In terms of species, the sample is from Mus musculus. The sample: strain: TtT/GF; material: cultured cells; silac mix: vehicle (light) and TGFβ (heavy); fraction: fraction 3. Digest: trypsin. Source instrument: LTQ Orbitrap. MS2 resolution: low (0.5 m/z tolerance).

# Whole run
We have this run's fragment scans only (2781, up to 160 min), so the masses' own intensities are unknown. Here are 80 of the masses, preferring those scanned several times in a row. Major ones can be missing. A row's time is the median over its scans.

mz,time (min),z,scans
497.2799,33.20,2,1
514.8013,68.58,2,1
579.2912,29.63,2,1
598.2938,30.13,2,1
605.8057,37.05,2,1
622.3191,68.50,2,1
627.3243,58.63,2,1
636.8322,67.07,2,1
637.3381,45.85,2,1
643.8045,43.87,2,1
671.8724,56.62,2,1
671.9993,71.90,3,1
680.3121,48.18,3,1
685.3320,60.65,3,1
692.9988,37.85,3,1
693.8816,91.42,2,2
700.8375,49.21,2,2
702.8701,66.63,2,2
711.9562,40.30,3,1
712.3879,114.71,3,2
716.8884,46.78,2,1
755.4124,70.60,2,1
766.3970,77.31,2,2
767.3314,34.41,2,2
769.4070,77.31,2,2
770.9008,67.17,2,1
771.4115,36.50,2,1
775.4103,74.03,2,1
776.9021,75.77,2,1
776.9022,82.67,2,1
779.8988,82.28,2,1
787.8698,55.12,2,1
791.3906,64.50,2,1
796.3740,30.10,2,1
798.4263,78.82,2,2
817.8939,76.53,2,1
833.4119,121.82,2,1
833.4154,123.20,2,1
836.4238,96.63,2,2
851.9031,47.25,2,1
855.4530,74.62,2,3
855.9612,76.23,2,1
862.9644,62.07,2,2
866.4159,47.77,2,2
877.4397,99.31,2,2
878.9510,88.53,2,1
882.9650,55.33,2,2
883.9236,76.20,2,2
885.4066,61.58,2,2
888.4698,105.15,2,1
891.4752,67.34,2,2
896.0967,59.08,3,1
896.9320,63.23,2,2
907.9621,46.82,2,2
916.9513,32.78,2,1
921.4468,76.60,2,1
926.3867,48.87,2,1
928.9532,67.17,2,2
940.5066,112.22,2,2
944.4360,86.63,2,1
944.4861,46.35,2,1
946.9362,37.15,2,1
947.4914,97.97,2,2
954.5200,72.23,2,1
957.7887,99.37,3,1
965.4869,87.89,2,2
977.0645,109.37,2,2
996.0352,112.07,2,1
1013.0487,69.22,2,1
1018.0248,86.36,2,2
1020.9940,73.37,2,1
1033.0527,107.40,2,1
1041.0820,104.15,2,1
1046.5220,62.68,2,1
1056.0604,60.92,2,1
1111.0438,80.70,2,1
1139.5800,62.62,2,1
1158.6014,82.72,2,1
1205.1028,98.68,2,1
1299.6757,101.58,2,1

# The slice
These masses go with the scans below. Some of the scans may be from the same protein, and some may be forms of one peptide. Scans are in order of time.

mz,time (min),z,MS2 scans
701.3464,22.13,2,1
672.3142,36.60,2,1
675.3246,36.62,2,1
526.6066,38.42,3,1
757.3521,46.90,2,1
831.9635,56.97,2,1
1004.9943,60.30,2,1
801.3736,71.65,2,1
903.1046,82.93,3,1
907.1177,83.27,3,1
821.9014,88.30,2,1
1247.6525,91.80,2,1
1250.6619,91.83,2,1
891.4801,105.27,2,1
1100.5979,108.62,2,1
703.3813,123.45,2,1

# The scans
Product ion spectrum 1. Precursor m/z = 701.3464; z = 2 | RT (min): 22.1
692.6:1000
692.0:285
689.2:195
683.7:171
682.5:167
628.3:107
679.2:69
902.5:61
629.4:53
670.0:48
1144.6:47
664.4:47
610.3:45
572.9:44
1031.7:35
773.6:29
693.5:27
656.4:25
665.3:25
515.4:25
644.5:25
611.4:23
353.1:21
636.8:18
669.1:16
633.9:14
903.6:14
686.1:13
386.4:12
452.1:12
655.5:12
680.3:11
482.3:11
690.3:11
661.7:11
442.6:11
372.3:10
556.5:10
Peaks accounted for: y3 (386.4) | b4-H2O (482.3) | y4 (515.4) | y9²⁺ (572.9) | y5 (644.5) | precursor-H2O²⁺ (692.6) | y6 (773.6) | y7 (902.5) | y7 iso1 (903.6) | y8 (1031.7) | y9 (1144.6)
Best hit: EQLEEEEEAK[Label:13C(6)]R[Label:13C(6)]
Reliability: 0.99
Not ruled out: nothing close

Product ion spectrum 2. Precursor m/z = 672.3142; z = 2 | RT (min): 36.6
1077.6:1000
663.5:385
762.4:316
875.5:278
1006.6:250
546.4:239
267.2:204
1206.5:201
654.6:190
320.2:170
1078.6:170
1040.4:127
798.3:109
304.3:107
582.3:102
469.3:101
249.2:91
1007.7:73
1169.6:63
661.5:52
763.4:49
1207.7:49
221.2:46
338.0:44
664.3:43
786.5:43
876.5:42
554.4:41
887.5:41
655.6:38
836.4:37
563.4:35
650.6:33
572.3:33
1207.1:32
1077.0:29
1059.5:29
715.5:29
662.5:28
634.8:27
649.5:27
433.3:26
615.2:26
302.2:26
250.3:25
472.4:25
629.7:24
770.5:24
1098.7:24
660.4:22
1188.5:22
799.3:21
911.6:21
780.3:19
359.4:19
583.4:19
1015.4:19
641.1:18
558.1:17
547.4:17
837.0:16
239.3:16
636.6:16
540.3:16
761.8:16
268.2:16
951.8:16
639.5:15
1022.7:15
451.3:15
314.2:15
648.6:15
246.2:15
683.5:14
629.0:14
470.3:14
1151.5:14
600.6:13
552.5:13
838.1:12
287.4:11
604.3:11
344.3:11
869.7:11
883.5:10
Peaks accounted for: b2-H2O (249.2) | b2 (267.2) | y2 (304.3) | b3-H2O (320.2) | b3 (338.0) | y3 (433.3) | b4 (469.3) | b4 iso1 (470.3) | y4 (546.4) | y4 iso1 (547.4) | b5 (582.3) | b5 iso1 (583.4) | y5 (661.5) | y5 iso1 (662.5) | precursor-H2O²⁺ (663.5) | y6 (762.4) | y6 iso1 (763.4) | a7 (770.5) | b7 (798.3) | b7 iso1 (799.3) | y7 (875.5) | y7 iso1 (876.5) | b8 (911.6) | y8 (1006.6) | y8 iso1 (1007.7) | b9 (1040.4) | y9-H2O (1059.5) | y9 (1077.6) | y9 iso1 (1078.6) | b10 (1169.6) | y10-H2O (1188.5) | y10 (1206.5)
Best hit: HEAMITDLEER
Reliability: 0.99
Not ruled out: nothing close

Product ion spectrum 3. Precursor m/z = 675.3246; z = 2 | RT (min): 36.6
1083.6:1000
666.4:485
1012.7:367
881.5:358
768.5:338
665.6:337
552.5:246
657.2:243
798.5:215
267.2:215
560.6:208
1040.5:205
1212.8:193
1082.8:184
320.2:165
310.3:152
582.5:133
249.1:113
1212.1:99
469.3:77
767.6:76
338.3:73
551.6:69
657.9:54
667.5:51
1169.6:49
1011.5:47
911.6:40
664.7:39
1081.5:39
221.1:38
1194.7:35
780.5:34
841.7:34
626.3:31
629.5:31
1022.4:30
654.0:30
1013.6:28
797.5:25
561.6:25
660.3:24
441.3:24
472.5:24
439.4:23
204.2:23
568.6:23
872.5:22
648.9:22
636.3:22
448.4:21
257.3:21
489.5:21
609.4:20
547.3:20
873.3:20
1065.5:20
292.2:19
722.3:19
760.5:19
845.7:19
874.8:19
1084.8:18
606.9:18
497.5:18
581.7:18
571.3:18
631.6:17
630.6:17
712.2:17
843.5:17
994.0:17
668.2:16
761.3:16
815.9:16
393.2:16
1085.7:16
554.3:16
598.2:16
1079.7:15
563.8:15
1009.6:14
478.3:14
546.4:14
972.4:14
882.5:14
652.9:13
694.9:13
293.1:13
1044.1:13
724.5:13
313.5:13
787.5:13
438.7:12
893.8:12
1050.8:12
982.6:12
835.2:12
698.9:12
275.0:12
Against scan 2, this peptide measures about 6.02 Da heavier. The peaks in common include that scan's b2, b3, b4, b5, b7, b8, b9 and b10. Shifted by that mass: scan 2's y3 to 439.4, y4 to 552.5, y6 to 768.5, y7 to 881.5, y8 to 1012.7.
Peaks accounted for: b2-H2O (249.1) | b2 (267.2) | y2 or a3 (310.3) | b3-H2O (320.2) | b3 (338.3) | y3 (439.4) | b4 (469.3) | y4 (552.5) | b5 (582.5) | precursor-H2O²⁺ (666.4) | y6 (768.5) | b7-H2O (780.5) | b7 (798.5) | y7 (881.5) | y7 iso1 (882.5) | b8 (911.6) | y8 (1012.7) | y8 iso1 (1013.6) | b9 (1040.5) | y9 (1083.6) | y9 iso1 (1084.8) | b10 (1169.6) | y10-H2O (1194.7) | y10 (1212.8)
Best hit: HEAMITDLEER[Label:13C(6)]
Reliability: 0.99
Not ruled out: nothing close

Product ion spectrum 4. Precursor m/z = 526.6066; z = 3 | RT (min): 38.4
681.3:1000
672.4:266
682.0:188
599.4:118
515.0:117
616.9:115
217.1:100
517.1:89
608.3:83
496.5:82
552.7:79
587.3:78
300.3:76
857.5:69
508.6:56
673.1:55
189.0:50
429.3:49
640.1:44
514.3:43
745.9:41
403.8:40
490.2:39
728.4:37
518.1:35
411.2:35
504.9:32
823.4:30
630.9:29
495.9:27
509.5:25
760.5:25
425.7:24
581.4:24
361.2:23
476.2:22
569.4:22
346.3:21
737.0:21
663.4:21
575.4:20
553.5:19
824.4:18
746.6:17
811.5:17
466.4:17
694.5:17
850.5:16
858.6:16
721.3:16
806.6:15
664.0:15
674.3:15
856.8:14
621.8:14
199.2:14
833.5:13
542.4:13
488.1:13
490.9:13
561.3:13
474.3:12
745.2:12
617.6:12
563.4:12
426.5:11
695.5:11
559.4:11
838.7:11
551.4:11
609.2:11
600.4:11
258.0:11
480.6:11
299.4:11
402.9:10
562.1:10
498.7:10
Peaks accounted for: a2 (189.0) | b2 (217.1) | b3 (346.3) | b6²⁺ (361.2) | b7²⁺ (425.7) | b8²⁺ (490.2) | y8²⁺ (496.5) | y5-H2O (581.4) | b5 (587.3) | y5 (599.4) | y5 iso1 (600.4) | y10-NH3²⁺ or y10-H2O²⁺ (608.3) | y10²⁺ (616.9) | b11²⁺ (640.1) | y11-H2O²⁺ (672.4) | y11²⁺ (681.3) | y6 (728.4) | y12²⁺ (745.9) | y7 (857.5) | y7 iso1 (858.6)
Best hit: SEEQLK[Label:13C(6)]EEGIEFK[Label:13C(6)]
Reliability: 0.99
Not ruled out: nothing close

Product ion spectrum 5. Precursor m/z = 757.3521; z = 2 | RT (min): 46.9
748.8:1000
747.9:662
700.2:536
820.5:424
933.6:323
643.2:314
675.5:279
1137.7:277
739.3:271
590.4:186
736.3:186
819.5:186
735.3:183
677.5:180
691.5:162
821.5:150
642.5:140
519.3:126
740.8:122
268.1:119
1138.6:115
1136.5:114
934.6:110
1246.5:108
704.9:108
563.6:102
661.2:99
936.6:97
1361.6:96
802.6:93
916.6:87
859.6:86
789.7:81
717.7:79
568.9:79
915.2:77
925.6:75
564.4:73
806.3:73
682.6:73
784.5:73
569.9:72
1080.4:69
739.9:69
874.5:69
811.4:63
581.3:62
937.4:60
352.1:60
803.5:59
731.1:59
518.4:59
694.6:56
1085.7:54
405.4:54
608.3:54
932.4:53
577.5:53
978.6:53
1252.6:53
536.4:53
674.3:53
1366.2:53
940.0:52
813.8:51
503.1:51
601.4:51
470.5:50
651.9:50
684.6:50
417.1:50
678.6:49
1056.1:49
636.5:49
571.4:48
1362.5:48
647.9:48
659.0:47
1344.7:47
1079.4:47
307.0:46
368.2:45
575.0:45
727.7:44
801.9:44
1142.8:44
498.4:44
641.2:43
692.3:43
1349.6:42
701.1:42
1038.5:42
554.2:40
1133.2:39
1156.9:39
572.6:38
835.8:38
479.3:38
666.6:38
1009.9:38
Peaks accounted for: y2 (268.1) | y3 (405.4) | y4 (519.3) | b5 (581.3) | y5 (590.4) | y11²⁺ (643.2) | y6 (691.5) | y6 iso1 (692.3) | y12²⁺ (700.2) | precursor-H2O²⁺ (748.8) | y7 (820.5) | y7 iso1 (821.5) | y8 (933.6) | y8 iso1 (934.6) | y10 (1137.7) | y10 iso1 (1138.6) | b11 (1246.5) | b12-NH3 (1344.7) | b12 (1361.6) | b12 iso1 (1362.5)
Best hit: DNFGFIETANHDK[Label:13C(6)]
Reliability: 0.99
Not ruled out: nothing close

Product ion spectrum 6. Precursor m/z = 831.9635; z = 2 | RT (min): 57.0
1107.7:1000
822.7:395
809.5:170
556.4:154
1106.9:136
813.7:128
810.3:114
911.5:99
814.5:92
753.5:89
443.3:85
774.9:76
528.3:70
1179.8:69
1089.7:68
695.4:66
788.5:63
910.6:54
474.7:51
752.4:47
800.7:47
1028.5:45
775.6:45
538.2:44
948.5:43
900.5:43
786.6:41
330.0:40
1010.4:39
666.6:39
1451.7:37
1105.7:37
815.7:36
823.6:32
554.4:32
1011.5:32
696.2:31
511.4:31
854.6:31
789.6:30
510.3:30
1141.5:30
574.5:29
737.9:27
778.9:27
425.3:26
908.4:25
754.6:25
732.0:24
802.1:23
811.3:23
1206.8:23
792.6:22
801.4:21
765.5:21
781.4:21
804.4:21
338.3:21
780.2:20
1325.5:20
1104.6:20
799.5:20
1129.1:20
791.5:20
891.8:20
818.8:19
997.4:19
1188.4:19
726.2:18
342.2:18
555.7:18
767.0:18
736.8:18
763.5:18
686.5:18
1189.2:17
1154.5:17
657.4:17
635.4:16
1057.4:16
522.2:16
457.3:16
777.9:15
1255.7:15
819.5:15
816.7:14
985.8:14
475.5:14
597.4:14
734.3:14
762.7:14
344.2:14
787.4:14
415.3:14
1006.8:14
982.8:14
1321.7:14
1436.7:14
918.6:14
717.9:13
Peaks accounted for: a5 (528.3) | y11²⁺ (554.4) | b5 (556.4) | b7 (752.4) | y7 (753.5) | y7 iso1 (754.6) | y15²⁺ (775.6) | b8 (809.5) | b8 iso1 (810.3) | precursor-H2O²⁺ (822.7) | y8 (854.6) | b9 (910.6) | y9 (911.5) | y11-H2O (1089.7) | y11 (1107.7) | y12 (1206.8)
Best hit: ILDDVPVGTSPTTTLK[Label:13C(6)]
Reliability: 0.99
Not ruled out: nothing close

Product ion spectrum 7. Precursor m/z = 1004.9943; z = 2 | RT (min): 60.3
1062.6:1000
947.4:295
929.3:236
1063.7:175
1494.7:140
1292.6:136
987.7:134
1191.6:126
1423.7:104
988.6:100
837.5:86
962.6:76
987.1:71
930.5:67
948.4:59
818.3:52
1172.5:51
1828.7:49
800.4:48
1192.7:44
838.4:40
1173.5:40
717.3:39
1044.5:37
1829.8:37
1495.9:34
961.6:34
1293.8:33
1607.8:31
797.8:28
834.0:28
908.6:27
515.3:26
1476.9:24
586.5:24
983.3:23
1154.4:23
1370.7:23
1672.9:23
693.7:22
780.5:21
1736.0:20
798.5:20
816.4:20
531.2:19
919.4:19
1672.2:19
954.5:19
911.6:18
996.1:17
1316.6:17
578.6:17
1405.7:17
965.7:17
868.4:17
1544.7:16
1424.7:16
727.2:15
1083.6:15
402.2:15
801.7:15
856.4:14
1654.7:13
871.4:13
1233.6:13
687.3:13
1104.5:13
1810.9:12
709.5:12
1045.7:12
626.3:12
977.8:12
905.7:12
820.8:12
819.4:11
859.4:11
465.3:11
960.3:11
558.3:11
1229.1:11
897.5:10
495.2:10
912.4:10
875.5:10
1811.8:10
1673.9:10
Peaks accounted for: y4 (465.3) | b5 (515.3) | b6 (586.5) | b7 (717.3) | y7 (780.5) | b8-H2O (800.4) | b8 (818.3) | y8 (837.5) | y8 iso1 (838.4) | y9 (908.6) | b9-H2O (929.3) | b9-H2O iso1 (930.5) | b9 (947.4) | y11 (1062.6) | y11 iso1 (1063.7) | b12-H2O (1154.4) | b12 (1172.5) | b12 iso1 (1173.5) | y12 (1191.6) | y12 iso1 (1192.7) | y13 (1292.6) | y13 iso1 (1293.8) | b14 (1316.6) | y14 (1423.7) | y14 iso1 (1424.7) | y15 (1494.7) | y15 iso1 (1495.9) | b16 (1544.7) | y16 (1607.8) | y18 (1736.0) | b19 (1828.7) | b19 iso1 (1829.8)
Best hit: C[Carbamidomethyl]IGAIAMTEPGAGSDLQGVR[Label:13C(6)]
Reliability: 0.98
Not ruled out: nothing close

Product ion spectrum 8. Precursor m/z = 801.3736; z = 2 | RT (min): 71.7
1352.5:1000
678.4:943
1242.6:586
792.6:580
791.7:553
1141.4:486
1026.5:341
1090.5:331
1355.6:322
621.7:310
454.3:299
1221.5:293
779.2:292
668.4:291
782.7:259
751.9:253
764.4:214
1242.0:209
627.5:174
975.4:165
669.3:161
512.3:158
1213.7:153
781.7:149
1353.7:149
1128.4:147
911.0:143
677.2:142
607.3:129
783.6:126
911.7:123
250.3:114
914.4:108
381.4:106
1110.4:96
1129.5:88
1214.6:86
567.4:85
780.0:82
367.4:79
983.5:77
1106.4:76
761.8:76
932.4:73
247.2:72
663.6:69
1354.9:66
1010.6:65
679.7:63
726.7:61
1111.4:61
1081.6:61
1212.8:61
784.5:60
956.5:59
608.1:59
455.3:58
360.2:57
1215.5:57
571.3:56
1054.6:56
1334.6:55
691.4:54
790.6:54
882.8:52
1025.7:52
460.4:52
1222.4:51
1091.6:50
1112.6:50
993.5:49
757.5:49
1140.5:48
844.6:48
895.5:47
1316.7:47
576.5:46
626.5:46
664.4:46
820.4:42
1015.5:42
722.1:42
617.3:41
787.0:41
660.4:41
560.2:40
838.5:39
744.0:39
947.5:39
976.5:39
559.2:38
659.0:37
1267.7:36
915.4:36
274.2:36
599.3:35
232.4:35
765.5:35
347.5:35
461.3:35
Peaks accounted for: y6-H2O (764.4) | y6-H2O iso1 (765.5) | precursor-H2O²⁺ (792.6) | b7 (820.4) | y7 (895.5) | b8 (983.5) | y8-NH3 (993.5) | y8 (1010.6) | y9 (1081.6) | b10 (1267.7)
Best hit: DEYLADLYHFSTK
Reliability: 0.90
Not ruled out: nothing close

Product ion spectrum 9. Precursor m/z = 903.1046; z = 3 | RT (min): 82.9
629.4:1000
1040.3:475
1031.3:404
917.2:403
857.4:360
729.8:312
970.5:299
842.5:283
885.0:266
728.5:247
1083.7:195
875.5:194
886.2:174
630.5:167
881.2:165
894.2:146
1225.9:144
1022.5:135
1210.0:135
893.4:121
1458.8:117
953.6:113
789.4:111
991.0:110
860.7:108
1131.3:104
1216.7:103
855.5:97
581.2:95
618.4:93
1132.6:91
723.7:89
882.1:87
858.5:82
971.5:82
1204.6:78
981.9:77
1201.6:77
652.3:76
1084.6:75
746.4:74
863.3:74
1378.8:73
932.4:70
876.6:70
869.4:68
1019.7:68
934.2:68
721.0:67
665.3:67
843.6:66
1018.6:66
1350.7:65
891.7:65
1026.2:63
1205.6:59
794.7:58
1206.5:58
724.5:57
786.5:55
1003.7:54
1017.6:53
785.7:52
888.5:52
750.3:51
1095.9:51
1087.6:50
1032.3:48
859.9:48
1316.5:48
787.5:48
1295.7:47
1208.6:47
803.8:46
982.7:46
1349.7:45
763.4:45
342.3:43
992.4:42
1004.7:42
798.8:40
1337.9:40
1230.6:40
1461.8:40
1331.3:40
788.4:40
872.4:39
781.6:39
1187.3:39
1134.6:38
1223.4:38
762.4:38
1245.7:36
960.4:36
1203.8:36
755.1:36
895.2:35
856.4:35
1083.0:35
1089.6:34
Peaks accounted for: y5 (629.4) | y5 iso1 (630.5) | b5 (665.3) | y6 (728.5) | y12²⁺ (746.4) | b6 (762.4) | y7 (842.5) | y7 iso1 (843.6) | b14-H2O²⁺ (860.7) | b7 (875.5) | b7 iso1 (876.6) | y15²⁺ (917.2) | y8-NH3 (953.6) | y8 (970.5) | y8 iso1 (971.5) | b17-H2O²⁺ (1031.3) | b17²⁺ (1040.3) | y9 (1083.7) | b20²⁺ (1210.0) | b10 (1216.7) | y20²⁺ (1225.9) | y10 (1230.6)
Best hit: EKPYFPIPEDC[Carbamidomethyl]TFIQNVPLEDR
Reliability: 0.99
Not ruled out: nothing close

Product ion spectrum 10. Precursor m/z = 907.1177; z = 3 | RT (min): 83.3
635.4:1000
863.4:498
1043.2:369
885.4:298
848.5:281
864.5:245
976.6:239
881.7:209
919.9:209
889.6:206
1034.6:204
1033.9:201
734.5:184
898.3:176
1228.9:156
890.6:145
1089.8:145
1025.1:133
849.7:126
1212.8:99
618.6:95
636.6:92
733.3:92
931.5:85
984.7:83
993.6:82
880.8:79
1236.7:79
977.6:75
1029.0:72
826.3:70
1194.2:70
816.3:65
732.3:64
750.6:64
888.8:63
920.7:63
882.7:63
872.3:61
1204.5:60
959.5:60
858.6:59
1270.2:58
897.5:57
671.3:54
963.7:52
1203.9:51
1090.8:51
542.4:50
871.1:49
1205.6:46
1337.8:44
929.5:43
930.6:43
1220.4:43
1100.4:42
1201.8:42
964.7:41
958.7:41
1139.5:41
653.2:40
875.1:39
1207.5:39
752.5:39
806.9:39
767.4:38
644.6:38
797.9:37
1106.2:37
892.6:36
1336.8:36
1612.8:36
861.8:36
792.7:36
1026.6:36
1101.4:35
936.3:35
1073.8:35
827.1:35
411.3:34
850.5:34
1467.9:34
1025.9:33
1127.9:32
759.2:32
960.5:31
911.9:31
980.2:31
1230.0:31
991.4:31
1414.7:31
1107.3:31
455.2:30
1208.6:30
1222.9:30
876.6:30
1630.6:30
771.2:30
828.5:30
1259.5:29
Peaks accounted for: y5 (635.4) | y5 iso1 (636.6) | b5 (671.3) | y6 (734.5) | y7 (848.5) | y7 iso1 (849.7) | b7 (881.7) | b7 iso1 (882.7) | y15²⁺ (919.9) | y8 (976.6) | y8 iso1 (977.6) | b16-H2O²⁺ (984.7) | b16²⁺ (993.6) | y17²⁺ (1025.1) | b17²⁺ (1043.2) | y9 (1089.8) | y9 iso1 (1090.8) | b20²⁺ (1212.8) | y20²⁺ (1228.9) | y10 (1236.7) | b21²⁺ (1270.2) | y11 (1337.8)
Best hit: EK[Label:13C(6)]PYFPIPEDC[Carbamidomethyl]TFIQNVPLEDR[Label:13C(6)]
Reliability: 0.99
Not ruled out: nothing close

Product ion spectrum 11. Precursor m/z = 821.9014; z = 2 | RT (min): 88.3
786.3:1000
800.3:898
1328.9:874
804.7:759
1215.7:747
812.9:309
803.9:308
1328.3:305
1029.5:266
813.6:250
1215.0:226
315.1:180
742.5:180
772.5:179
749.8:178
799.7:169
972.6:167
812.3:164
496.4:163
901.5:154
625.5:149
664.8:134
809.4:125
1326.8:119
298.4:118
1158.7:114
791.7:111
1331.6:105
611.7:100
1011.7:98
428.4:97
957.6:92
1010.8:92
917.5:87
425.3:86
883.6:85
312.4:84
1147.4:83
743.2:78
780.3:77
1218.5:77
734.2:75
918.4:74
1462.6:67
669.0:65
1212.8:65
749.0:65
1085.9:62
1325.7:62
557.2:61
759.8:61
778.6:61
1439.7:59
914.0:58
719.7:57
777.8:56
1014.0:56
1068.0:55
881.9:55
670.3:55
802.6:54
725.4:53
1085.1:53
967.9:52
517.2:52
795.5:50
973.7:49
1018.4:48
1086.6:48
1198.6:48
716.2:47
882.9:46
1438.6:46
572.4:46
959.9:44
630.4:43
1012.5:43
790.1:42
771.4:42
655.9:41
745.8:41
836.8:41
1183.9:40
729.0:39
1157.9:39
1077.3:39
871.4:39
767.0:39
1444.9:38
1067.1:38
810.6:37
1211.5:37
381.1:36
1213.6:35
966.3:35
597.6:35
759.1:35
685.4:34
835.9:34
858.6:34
Peaks accounted for: b2-NH3 (298.4) | y2 (312.4) | b2 (315.1) | y3 (425.3) | b3 (428.4) | y4 (496.4) | y5 (625.5) | y11²⁺ (664.8) | b6-NH3 (725.4) | b6 (742.5) | y6 (772.5) | precursor-H2O²⁺ (812.9) | b7 (871.4) | y7 (901.5) | b8 (1018.4) | y8 (1029.5) | b9 (1147.4) | y9 (1158.7) | y10-NH3 (1198.6) | y10 (1215.7) | b10 (1218.5) | y11 (1328.9) | b11 (1331.6) | y12-NH3 (1439.7) | b12 (1462.6)
Best hit: WQIGEQEFEALMR[Label:13C(6)]
Reliability: 0.99
Not ruled out: nothing close

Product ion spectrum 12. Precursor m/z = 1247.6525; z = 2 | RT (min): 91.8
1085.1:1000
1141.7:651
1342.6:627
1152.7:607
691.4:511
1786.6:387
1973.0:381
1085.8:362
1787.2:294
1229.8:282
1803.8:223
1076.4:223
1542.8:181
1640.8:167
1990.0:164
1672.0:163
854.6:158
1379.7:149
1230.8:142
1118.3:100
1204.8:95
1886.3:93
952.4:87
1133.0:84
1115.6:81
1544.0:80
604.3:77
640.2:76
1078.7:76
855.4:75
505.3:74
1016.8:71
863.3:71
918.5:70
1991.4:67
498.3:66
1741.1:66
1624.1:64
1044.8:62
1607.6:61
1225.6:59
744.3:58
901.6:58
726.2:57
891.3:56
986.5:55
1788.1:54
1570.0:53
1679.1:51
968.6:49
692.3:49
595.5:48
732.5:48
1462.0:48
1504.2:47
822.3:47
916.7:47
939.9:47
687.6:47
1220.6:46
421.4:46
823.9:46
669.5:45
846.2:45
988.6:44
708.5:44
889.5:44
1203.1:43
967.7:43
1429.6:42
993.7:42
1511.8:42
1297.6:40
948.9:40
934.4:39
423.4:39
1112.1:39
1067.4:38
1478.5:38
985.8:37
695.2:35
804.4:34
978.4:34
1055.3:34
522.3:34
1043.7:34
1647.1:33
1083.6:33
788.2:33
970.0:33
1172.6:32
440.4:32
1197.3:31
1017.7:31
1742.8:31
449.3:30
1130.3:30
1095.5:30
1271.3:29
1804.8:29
Peaks accounted for: b4 (423.4) | y5 (505.3) | b5 (522.3) | y6 (604.3) | y7 (691.4) | y7 iso1 (692.3) | b7 (708.5) | y8 (854.6) | y8 iso1 (855.4) | b9 (952.4) | y9 (967.7) | y20-H2O²⁺ (1076.4) | y20²⁺ (1085.1) | y10 (1095.5) | b10 (1115.6) | y21²⁺ (1141.7) | y11 (1152.7) | b11-H2O (1225.6) | b12 (1342.6) | y13 (1379.7) | y14 (1542.8) | b15 (1640.8) | y15 (1672.0) | y16 (1786.6) | b16 (1803.8) | b16 iso1 (1804.8) | y18 (1973.0) | b18 (1990.0)
Best hit: VILPVSVDEYQVGQLYSVAEASK
Reliability: 0.99
Not ruled out: nothing close

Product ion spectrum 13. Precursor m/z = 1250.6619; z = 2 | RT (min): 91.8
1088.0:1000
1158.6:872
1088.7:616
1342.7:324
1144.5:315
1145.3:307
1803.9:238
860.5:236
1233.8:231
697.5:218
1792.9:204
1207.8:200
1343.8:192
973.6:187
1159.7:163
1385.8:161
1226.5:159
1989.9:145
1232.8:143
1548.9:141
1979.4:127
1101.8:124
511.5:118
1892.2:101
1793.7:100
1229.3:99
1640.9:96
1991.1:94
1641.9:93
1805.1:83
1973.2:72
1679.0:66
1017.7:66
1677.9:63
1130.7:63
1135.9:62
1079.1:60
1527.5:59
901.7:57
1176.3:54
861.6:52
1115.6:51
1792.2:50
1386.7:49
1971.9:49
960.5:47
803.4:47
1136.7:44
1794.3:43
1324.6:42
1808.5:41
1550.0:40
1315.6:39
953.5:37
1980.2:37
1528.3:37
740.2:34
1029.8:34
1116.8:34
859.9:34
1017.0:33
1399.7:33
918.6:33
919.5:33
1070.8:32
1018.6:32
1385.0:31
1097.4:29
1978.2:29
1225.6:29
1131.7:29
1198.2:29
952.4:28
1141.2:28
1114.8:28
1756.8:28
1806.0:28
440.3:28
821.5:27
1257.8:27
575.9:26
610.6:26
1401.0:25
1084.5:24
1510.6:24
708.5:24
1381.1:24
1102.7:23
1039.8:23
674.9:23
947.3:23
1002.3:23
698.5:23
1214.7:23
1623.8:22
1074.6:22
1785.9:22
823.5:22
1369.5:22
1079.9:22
Compared with scan 12, this peptide measures about 6.02 Da heavier. Recurring here: scan 12's b7, b10, b12, b15 and b16. Moved by the same mass: that scan's y5 to 511.5, y6 to 610.6, y7 to 697.5, y8 to 860.5, y9 to 973.6.
Peaks accounted for: y4 (440.3) | y5 (511.5) | y6 (610.6) | y7 (697.5) | y7 iso1 (698.5) | b7 (708.5) | b8 (823.5) | y8 (860.5) | y8 iso1 (861.6) | y9 (973.6) | y20²⁺ (1088.0) | y10 (1101.8) | y10 iso1 (1102.7) | b10 (1115.6) | b10 iso1 (1116.8) | y21²⁺ (1144.5) | y11 (1158.6) | y11 iso1 (1159.7) | y12 (1257.8) | b12 (1342.7) | b12 iso1 (1343.8) | y13 (1385.8) | y13 iso1 (1386.7) | b13 (1399.7) | y14 (1548.9) | y14 iso1 (1550.0) | b15 (1640.9) | b15 iso1 (1641.9) | y15 (1677.9) | y15 iso1 (1679.0) | b16-H2O (1785.9) | y16 (1792.9) | b16 (1803.9) | y17 (1892.2) | b18-NH3 (1973.2)
Best hit: VILPVSVDEYQVGQLYSVAEASK[Label:13C(6)]
Reliability: 0.99
Not ruled out: nothing close

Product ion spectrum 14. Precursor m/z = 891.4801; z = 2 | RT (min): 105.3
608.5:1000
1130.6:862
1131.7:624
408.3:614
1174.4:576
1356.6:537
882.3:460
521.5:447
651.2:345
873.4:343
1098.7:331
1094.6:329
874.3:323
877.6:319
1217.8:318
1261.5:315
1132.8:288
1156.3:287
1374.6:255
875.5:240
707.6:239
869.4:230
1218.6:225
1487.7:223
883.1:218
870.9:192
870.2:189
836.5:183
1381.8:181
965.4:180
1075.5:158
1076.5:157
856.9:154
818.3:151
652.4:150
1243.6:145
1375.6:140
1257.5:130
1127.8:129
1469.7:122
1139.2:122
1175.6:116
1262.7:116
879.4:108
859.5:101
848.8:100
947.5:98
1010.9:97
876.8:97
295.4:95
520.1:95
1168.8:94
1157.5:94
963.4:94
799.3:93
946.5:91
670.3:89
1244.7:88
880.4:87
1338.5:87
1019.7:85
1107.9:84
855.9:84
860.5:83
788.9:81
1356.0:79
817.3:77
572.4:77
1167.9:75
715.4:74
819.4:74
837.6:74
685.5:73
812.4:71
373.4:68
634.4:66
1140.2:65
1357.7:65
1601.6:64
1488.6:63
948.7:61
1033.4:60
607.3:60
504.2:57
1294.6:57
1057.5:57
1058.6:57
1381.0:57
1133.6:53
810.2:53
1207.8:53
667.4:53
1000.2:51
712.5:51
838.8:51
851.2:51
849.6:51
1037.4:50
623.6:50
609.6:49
Peaks accounted for: y2 (295.4) | a4 (373.4) | y3 (408.3) | y4-NH3 (504.2) | y4 (521.5) | y5 (608.5) | y5 iso1 (609.6) | b7-H2O (670.3) | y6 (707.6) | b8 (817.3) | y7 (836.5) | y7 iso1 (837.6) | precursor-H2O²⁺ (882.3) | b9 (946.5) | y8-H2O (947.5) | y8 (965.4) | b10-H2O (1057.5) | b10 (1075.5) | y9 (1094.6) | b11 (1174.4) | y10 (1207.8) | b12-H2O (1243.6) | b12-H2O iso1 (1244.7) | b12 (1261.5) | b12 iso1 (1262.7) | y11 (1294.6) | b13-H2O (1356.6) | b13-H2O iso1 (1357.7) | b13 (1374.6) | b13 iso1 (1375.6) | y12 (1381.8) | b14-H2O (1469.7) | b14 (1487.7) | b14 iso1 (1488.6)
Best hit: SSLISSLEEEVSILNR[Label:13C(6)]
Reliability: 0.99
Not ruled out: nothing close

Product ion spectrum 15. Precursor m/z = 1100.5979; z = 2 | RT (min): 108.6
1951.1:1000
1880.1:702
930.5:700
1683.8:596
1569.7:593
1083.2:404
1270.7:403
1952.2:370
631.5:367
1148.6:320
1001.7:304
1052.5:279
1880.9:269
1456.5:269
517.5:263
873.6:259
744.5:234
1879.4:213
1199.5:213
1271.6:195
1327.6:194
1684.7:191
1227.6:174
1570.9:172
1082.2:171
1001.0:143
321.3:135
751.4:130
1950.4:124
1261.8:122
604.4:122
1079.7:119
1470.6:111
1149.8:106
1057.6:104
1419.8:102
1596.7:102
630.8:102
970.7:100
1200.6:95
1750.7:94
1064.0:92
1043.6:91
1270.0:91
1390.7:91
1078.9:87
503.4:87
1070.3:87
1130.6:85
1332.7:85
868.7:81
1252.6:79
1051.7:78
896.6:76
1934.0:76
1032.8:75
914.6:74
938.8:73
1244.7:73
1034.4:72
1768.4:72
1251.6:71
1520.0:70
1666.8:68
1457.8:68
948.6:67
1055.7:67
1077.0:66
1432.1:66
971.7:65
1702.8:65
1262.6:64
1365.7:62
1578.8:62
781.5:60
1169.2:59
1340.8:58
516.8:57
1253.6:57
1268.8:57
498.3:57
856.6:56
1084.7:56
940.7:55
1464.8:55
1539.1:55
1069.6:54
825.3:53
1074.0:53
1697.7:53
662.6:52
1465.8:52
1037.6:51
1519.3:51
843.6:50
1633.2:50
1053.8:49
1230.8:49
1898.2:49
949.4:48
Peaks accounted for: y3 (321.3) | y5 (517.5) | y6 or y12²⁺ (631.5) | y7 (744.5) | b8 (781.5) | y8-NH3 (856.6) | y8 (873.6) | y9 (930.5) | y10 (1001.7) | b11-H2O (1034.4) | b11 (1052.5) | y11-H2O (1130.6) | y11 (1148.6) | y11 iso1 (1149.8) | b12 (1199.5) | b12 iso1 (1200.6) | y12-NH3 (1244.7) | b13-H2O (1252.6) | b13-H2O iso1 (1253.6) | y12 (1261.8) | y12 iso1 (1262.6) | b13 (1270.7) | b13 iso1 (1271.6) | b14 (1327.6) | y13 (1332.7) | y14 (1419.8) | b15 (1456.5) | b16 (1569.7) | b16 iso1 (1570.9) | b17-NH3 (1666.8) | b17 (1683.8) | b17 iso1 (1684.7) | b19 (1880.1) | b19 iso1 (1880.9) | b20-NH3 (1934.0) | b20 (1951.1) | b20 iso1 (1952.2)
Best hit: GVPVAEEVSALFAGELNPVAPK[Label:13C(6)]
Reliability: 0.99
Not ruled out: nothing close

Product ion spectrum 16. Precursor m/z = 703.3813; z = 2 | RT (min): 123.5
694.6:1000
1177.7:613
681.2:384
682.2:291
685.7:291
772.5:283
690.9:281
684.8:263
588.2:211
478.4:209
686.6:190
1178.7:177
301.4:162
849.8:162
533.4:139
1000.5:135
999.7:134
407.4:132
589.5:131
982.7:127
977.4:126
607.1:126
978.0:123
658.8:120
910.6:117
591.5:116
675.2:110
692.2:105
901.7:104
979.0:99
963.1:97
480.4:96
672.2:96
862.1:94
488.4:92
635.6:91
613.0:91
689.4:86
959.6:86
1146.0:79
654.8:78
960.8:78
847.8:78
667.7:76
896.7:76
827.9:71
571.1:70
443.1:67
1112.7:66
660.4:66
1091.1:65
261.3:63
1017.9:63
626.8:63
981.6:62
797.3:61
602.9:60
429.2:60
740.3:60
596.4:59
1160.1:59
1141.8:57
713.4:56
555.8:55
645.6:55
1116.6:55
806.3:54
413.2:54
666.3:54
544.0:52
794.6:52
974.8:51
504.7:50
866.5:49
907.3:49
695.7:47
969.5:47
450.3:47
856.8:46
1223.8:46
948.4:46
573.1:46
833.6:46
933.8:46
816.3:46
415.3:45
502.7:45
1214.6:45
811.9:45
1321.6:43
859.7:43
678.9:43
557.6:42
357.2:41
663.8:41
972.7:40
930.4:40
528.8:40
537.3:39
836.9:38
Peaks accounted for: b3 (357.2) | y3-H2O (429.2) | b9²⁺ (480.4) | y10²⁺ (589.5) | y5 (681.2) | precursor-H2O²⁺ (694.6) | b9 (959.6) | y10 (1177.7) | y10 iso1 (1178.7)
Best hit: IDQILAAHPYMK[Label:13C(6)]
Reliability: 0.45
Not ruled out: VESLQEEIAFLK 0.30

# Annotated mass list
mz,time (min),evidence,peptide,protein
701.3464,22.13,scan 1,EQLEEEEEAK[Label:13C(6)]R[Label:13C(6)],Myh9
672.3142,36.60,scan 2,HEAMITDLEER,Myh9
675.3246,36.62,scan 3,HEAMITDLEER[Label:13C(6)],Myh9
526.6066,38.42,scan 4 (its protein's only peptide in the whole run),SEEQLK[Label:13C(6)]EEGIEFK[Label:13C(6)],Dld (rests on one peptide)
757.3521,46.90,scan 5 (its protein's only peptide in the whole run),DNFGFIETANHDK[Label:13C(6)],Csde1 (rests on one peptide)
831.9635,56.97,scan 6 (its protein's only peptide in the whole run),ILDDVPVGTSPTTTLK[Label:13C(6)],Pdcd11 (rests on one peptide)
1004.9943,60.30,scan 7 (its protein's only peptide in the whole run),C[Carbamidomethyl]IGAIAMTEPGAGSDLQGVR[Label:13C(6)],Acadl (rests on one peptide)
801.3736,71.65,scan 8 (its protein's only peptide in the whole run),DEYLADLYHFSTK,Sh3bp1 (rests on one peptide)
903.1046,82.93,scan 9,EKPYFPIPEDC[Carbamidomethyl]TFIQNVPLEDR,Hnrnpu
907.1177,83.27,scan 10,EK[Label:13C(6)]PYFPIPEDC[Carbamidomethyl]TFIQNVPLEDR[Label:13C(6)],Hnrnpu
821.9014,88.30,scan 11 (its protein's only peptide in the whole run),WQIGEQEFEALMR[Label:13C(6)],Add1 (rests on one peptide)
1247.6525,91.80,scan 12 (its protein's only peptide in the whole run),VILPVSVDEYQVGQLYSVAEASK,Pitpna (rests on one peptide)
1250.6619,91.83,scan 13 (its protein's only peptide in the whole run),VILPVSVDEYQVGQLYSVAEASK[Label:13C(6)],Pitpna (rests on one peptide)
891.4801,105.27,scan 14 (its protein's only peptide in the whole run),SSLISSLEEEVSILNR[Label:13C(6)],Numa1 (rests on one peptide)
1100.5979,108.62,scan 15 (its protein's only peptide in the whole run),GVPVAEEVSALFAGELNPVAPK[Label:13C(6)],Ap3d1 (rests on one peptide)
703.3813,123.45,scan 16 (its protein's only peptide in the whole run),IDQILAAHPYMK[Label:13C(6)] (only a guess),"N4bp1, if the peptide is right (rests on one peptide)"

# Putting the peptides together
- Scans 1, 2 and 3: 2 peptides of Myosin-9 (Myh9, Q8VDD5). These scans cover residues 1025-1035 and 1343-1353 of its 1960 residues.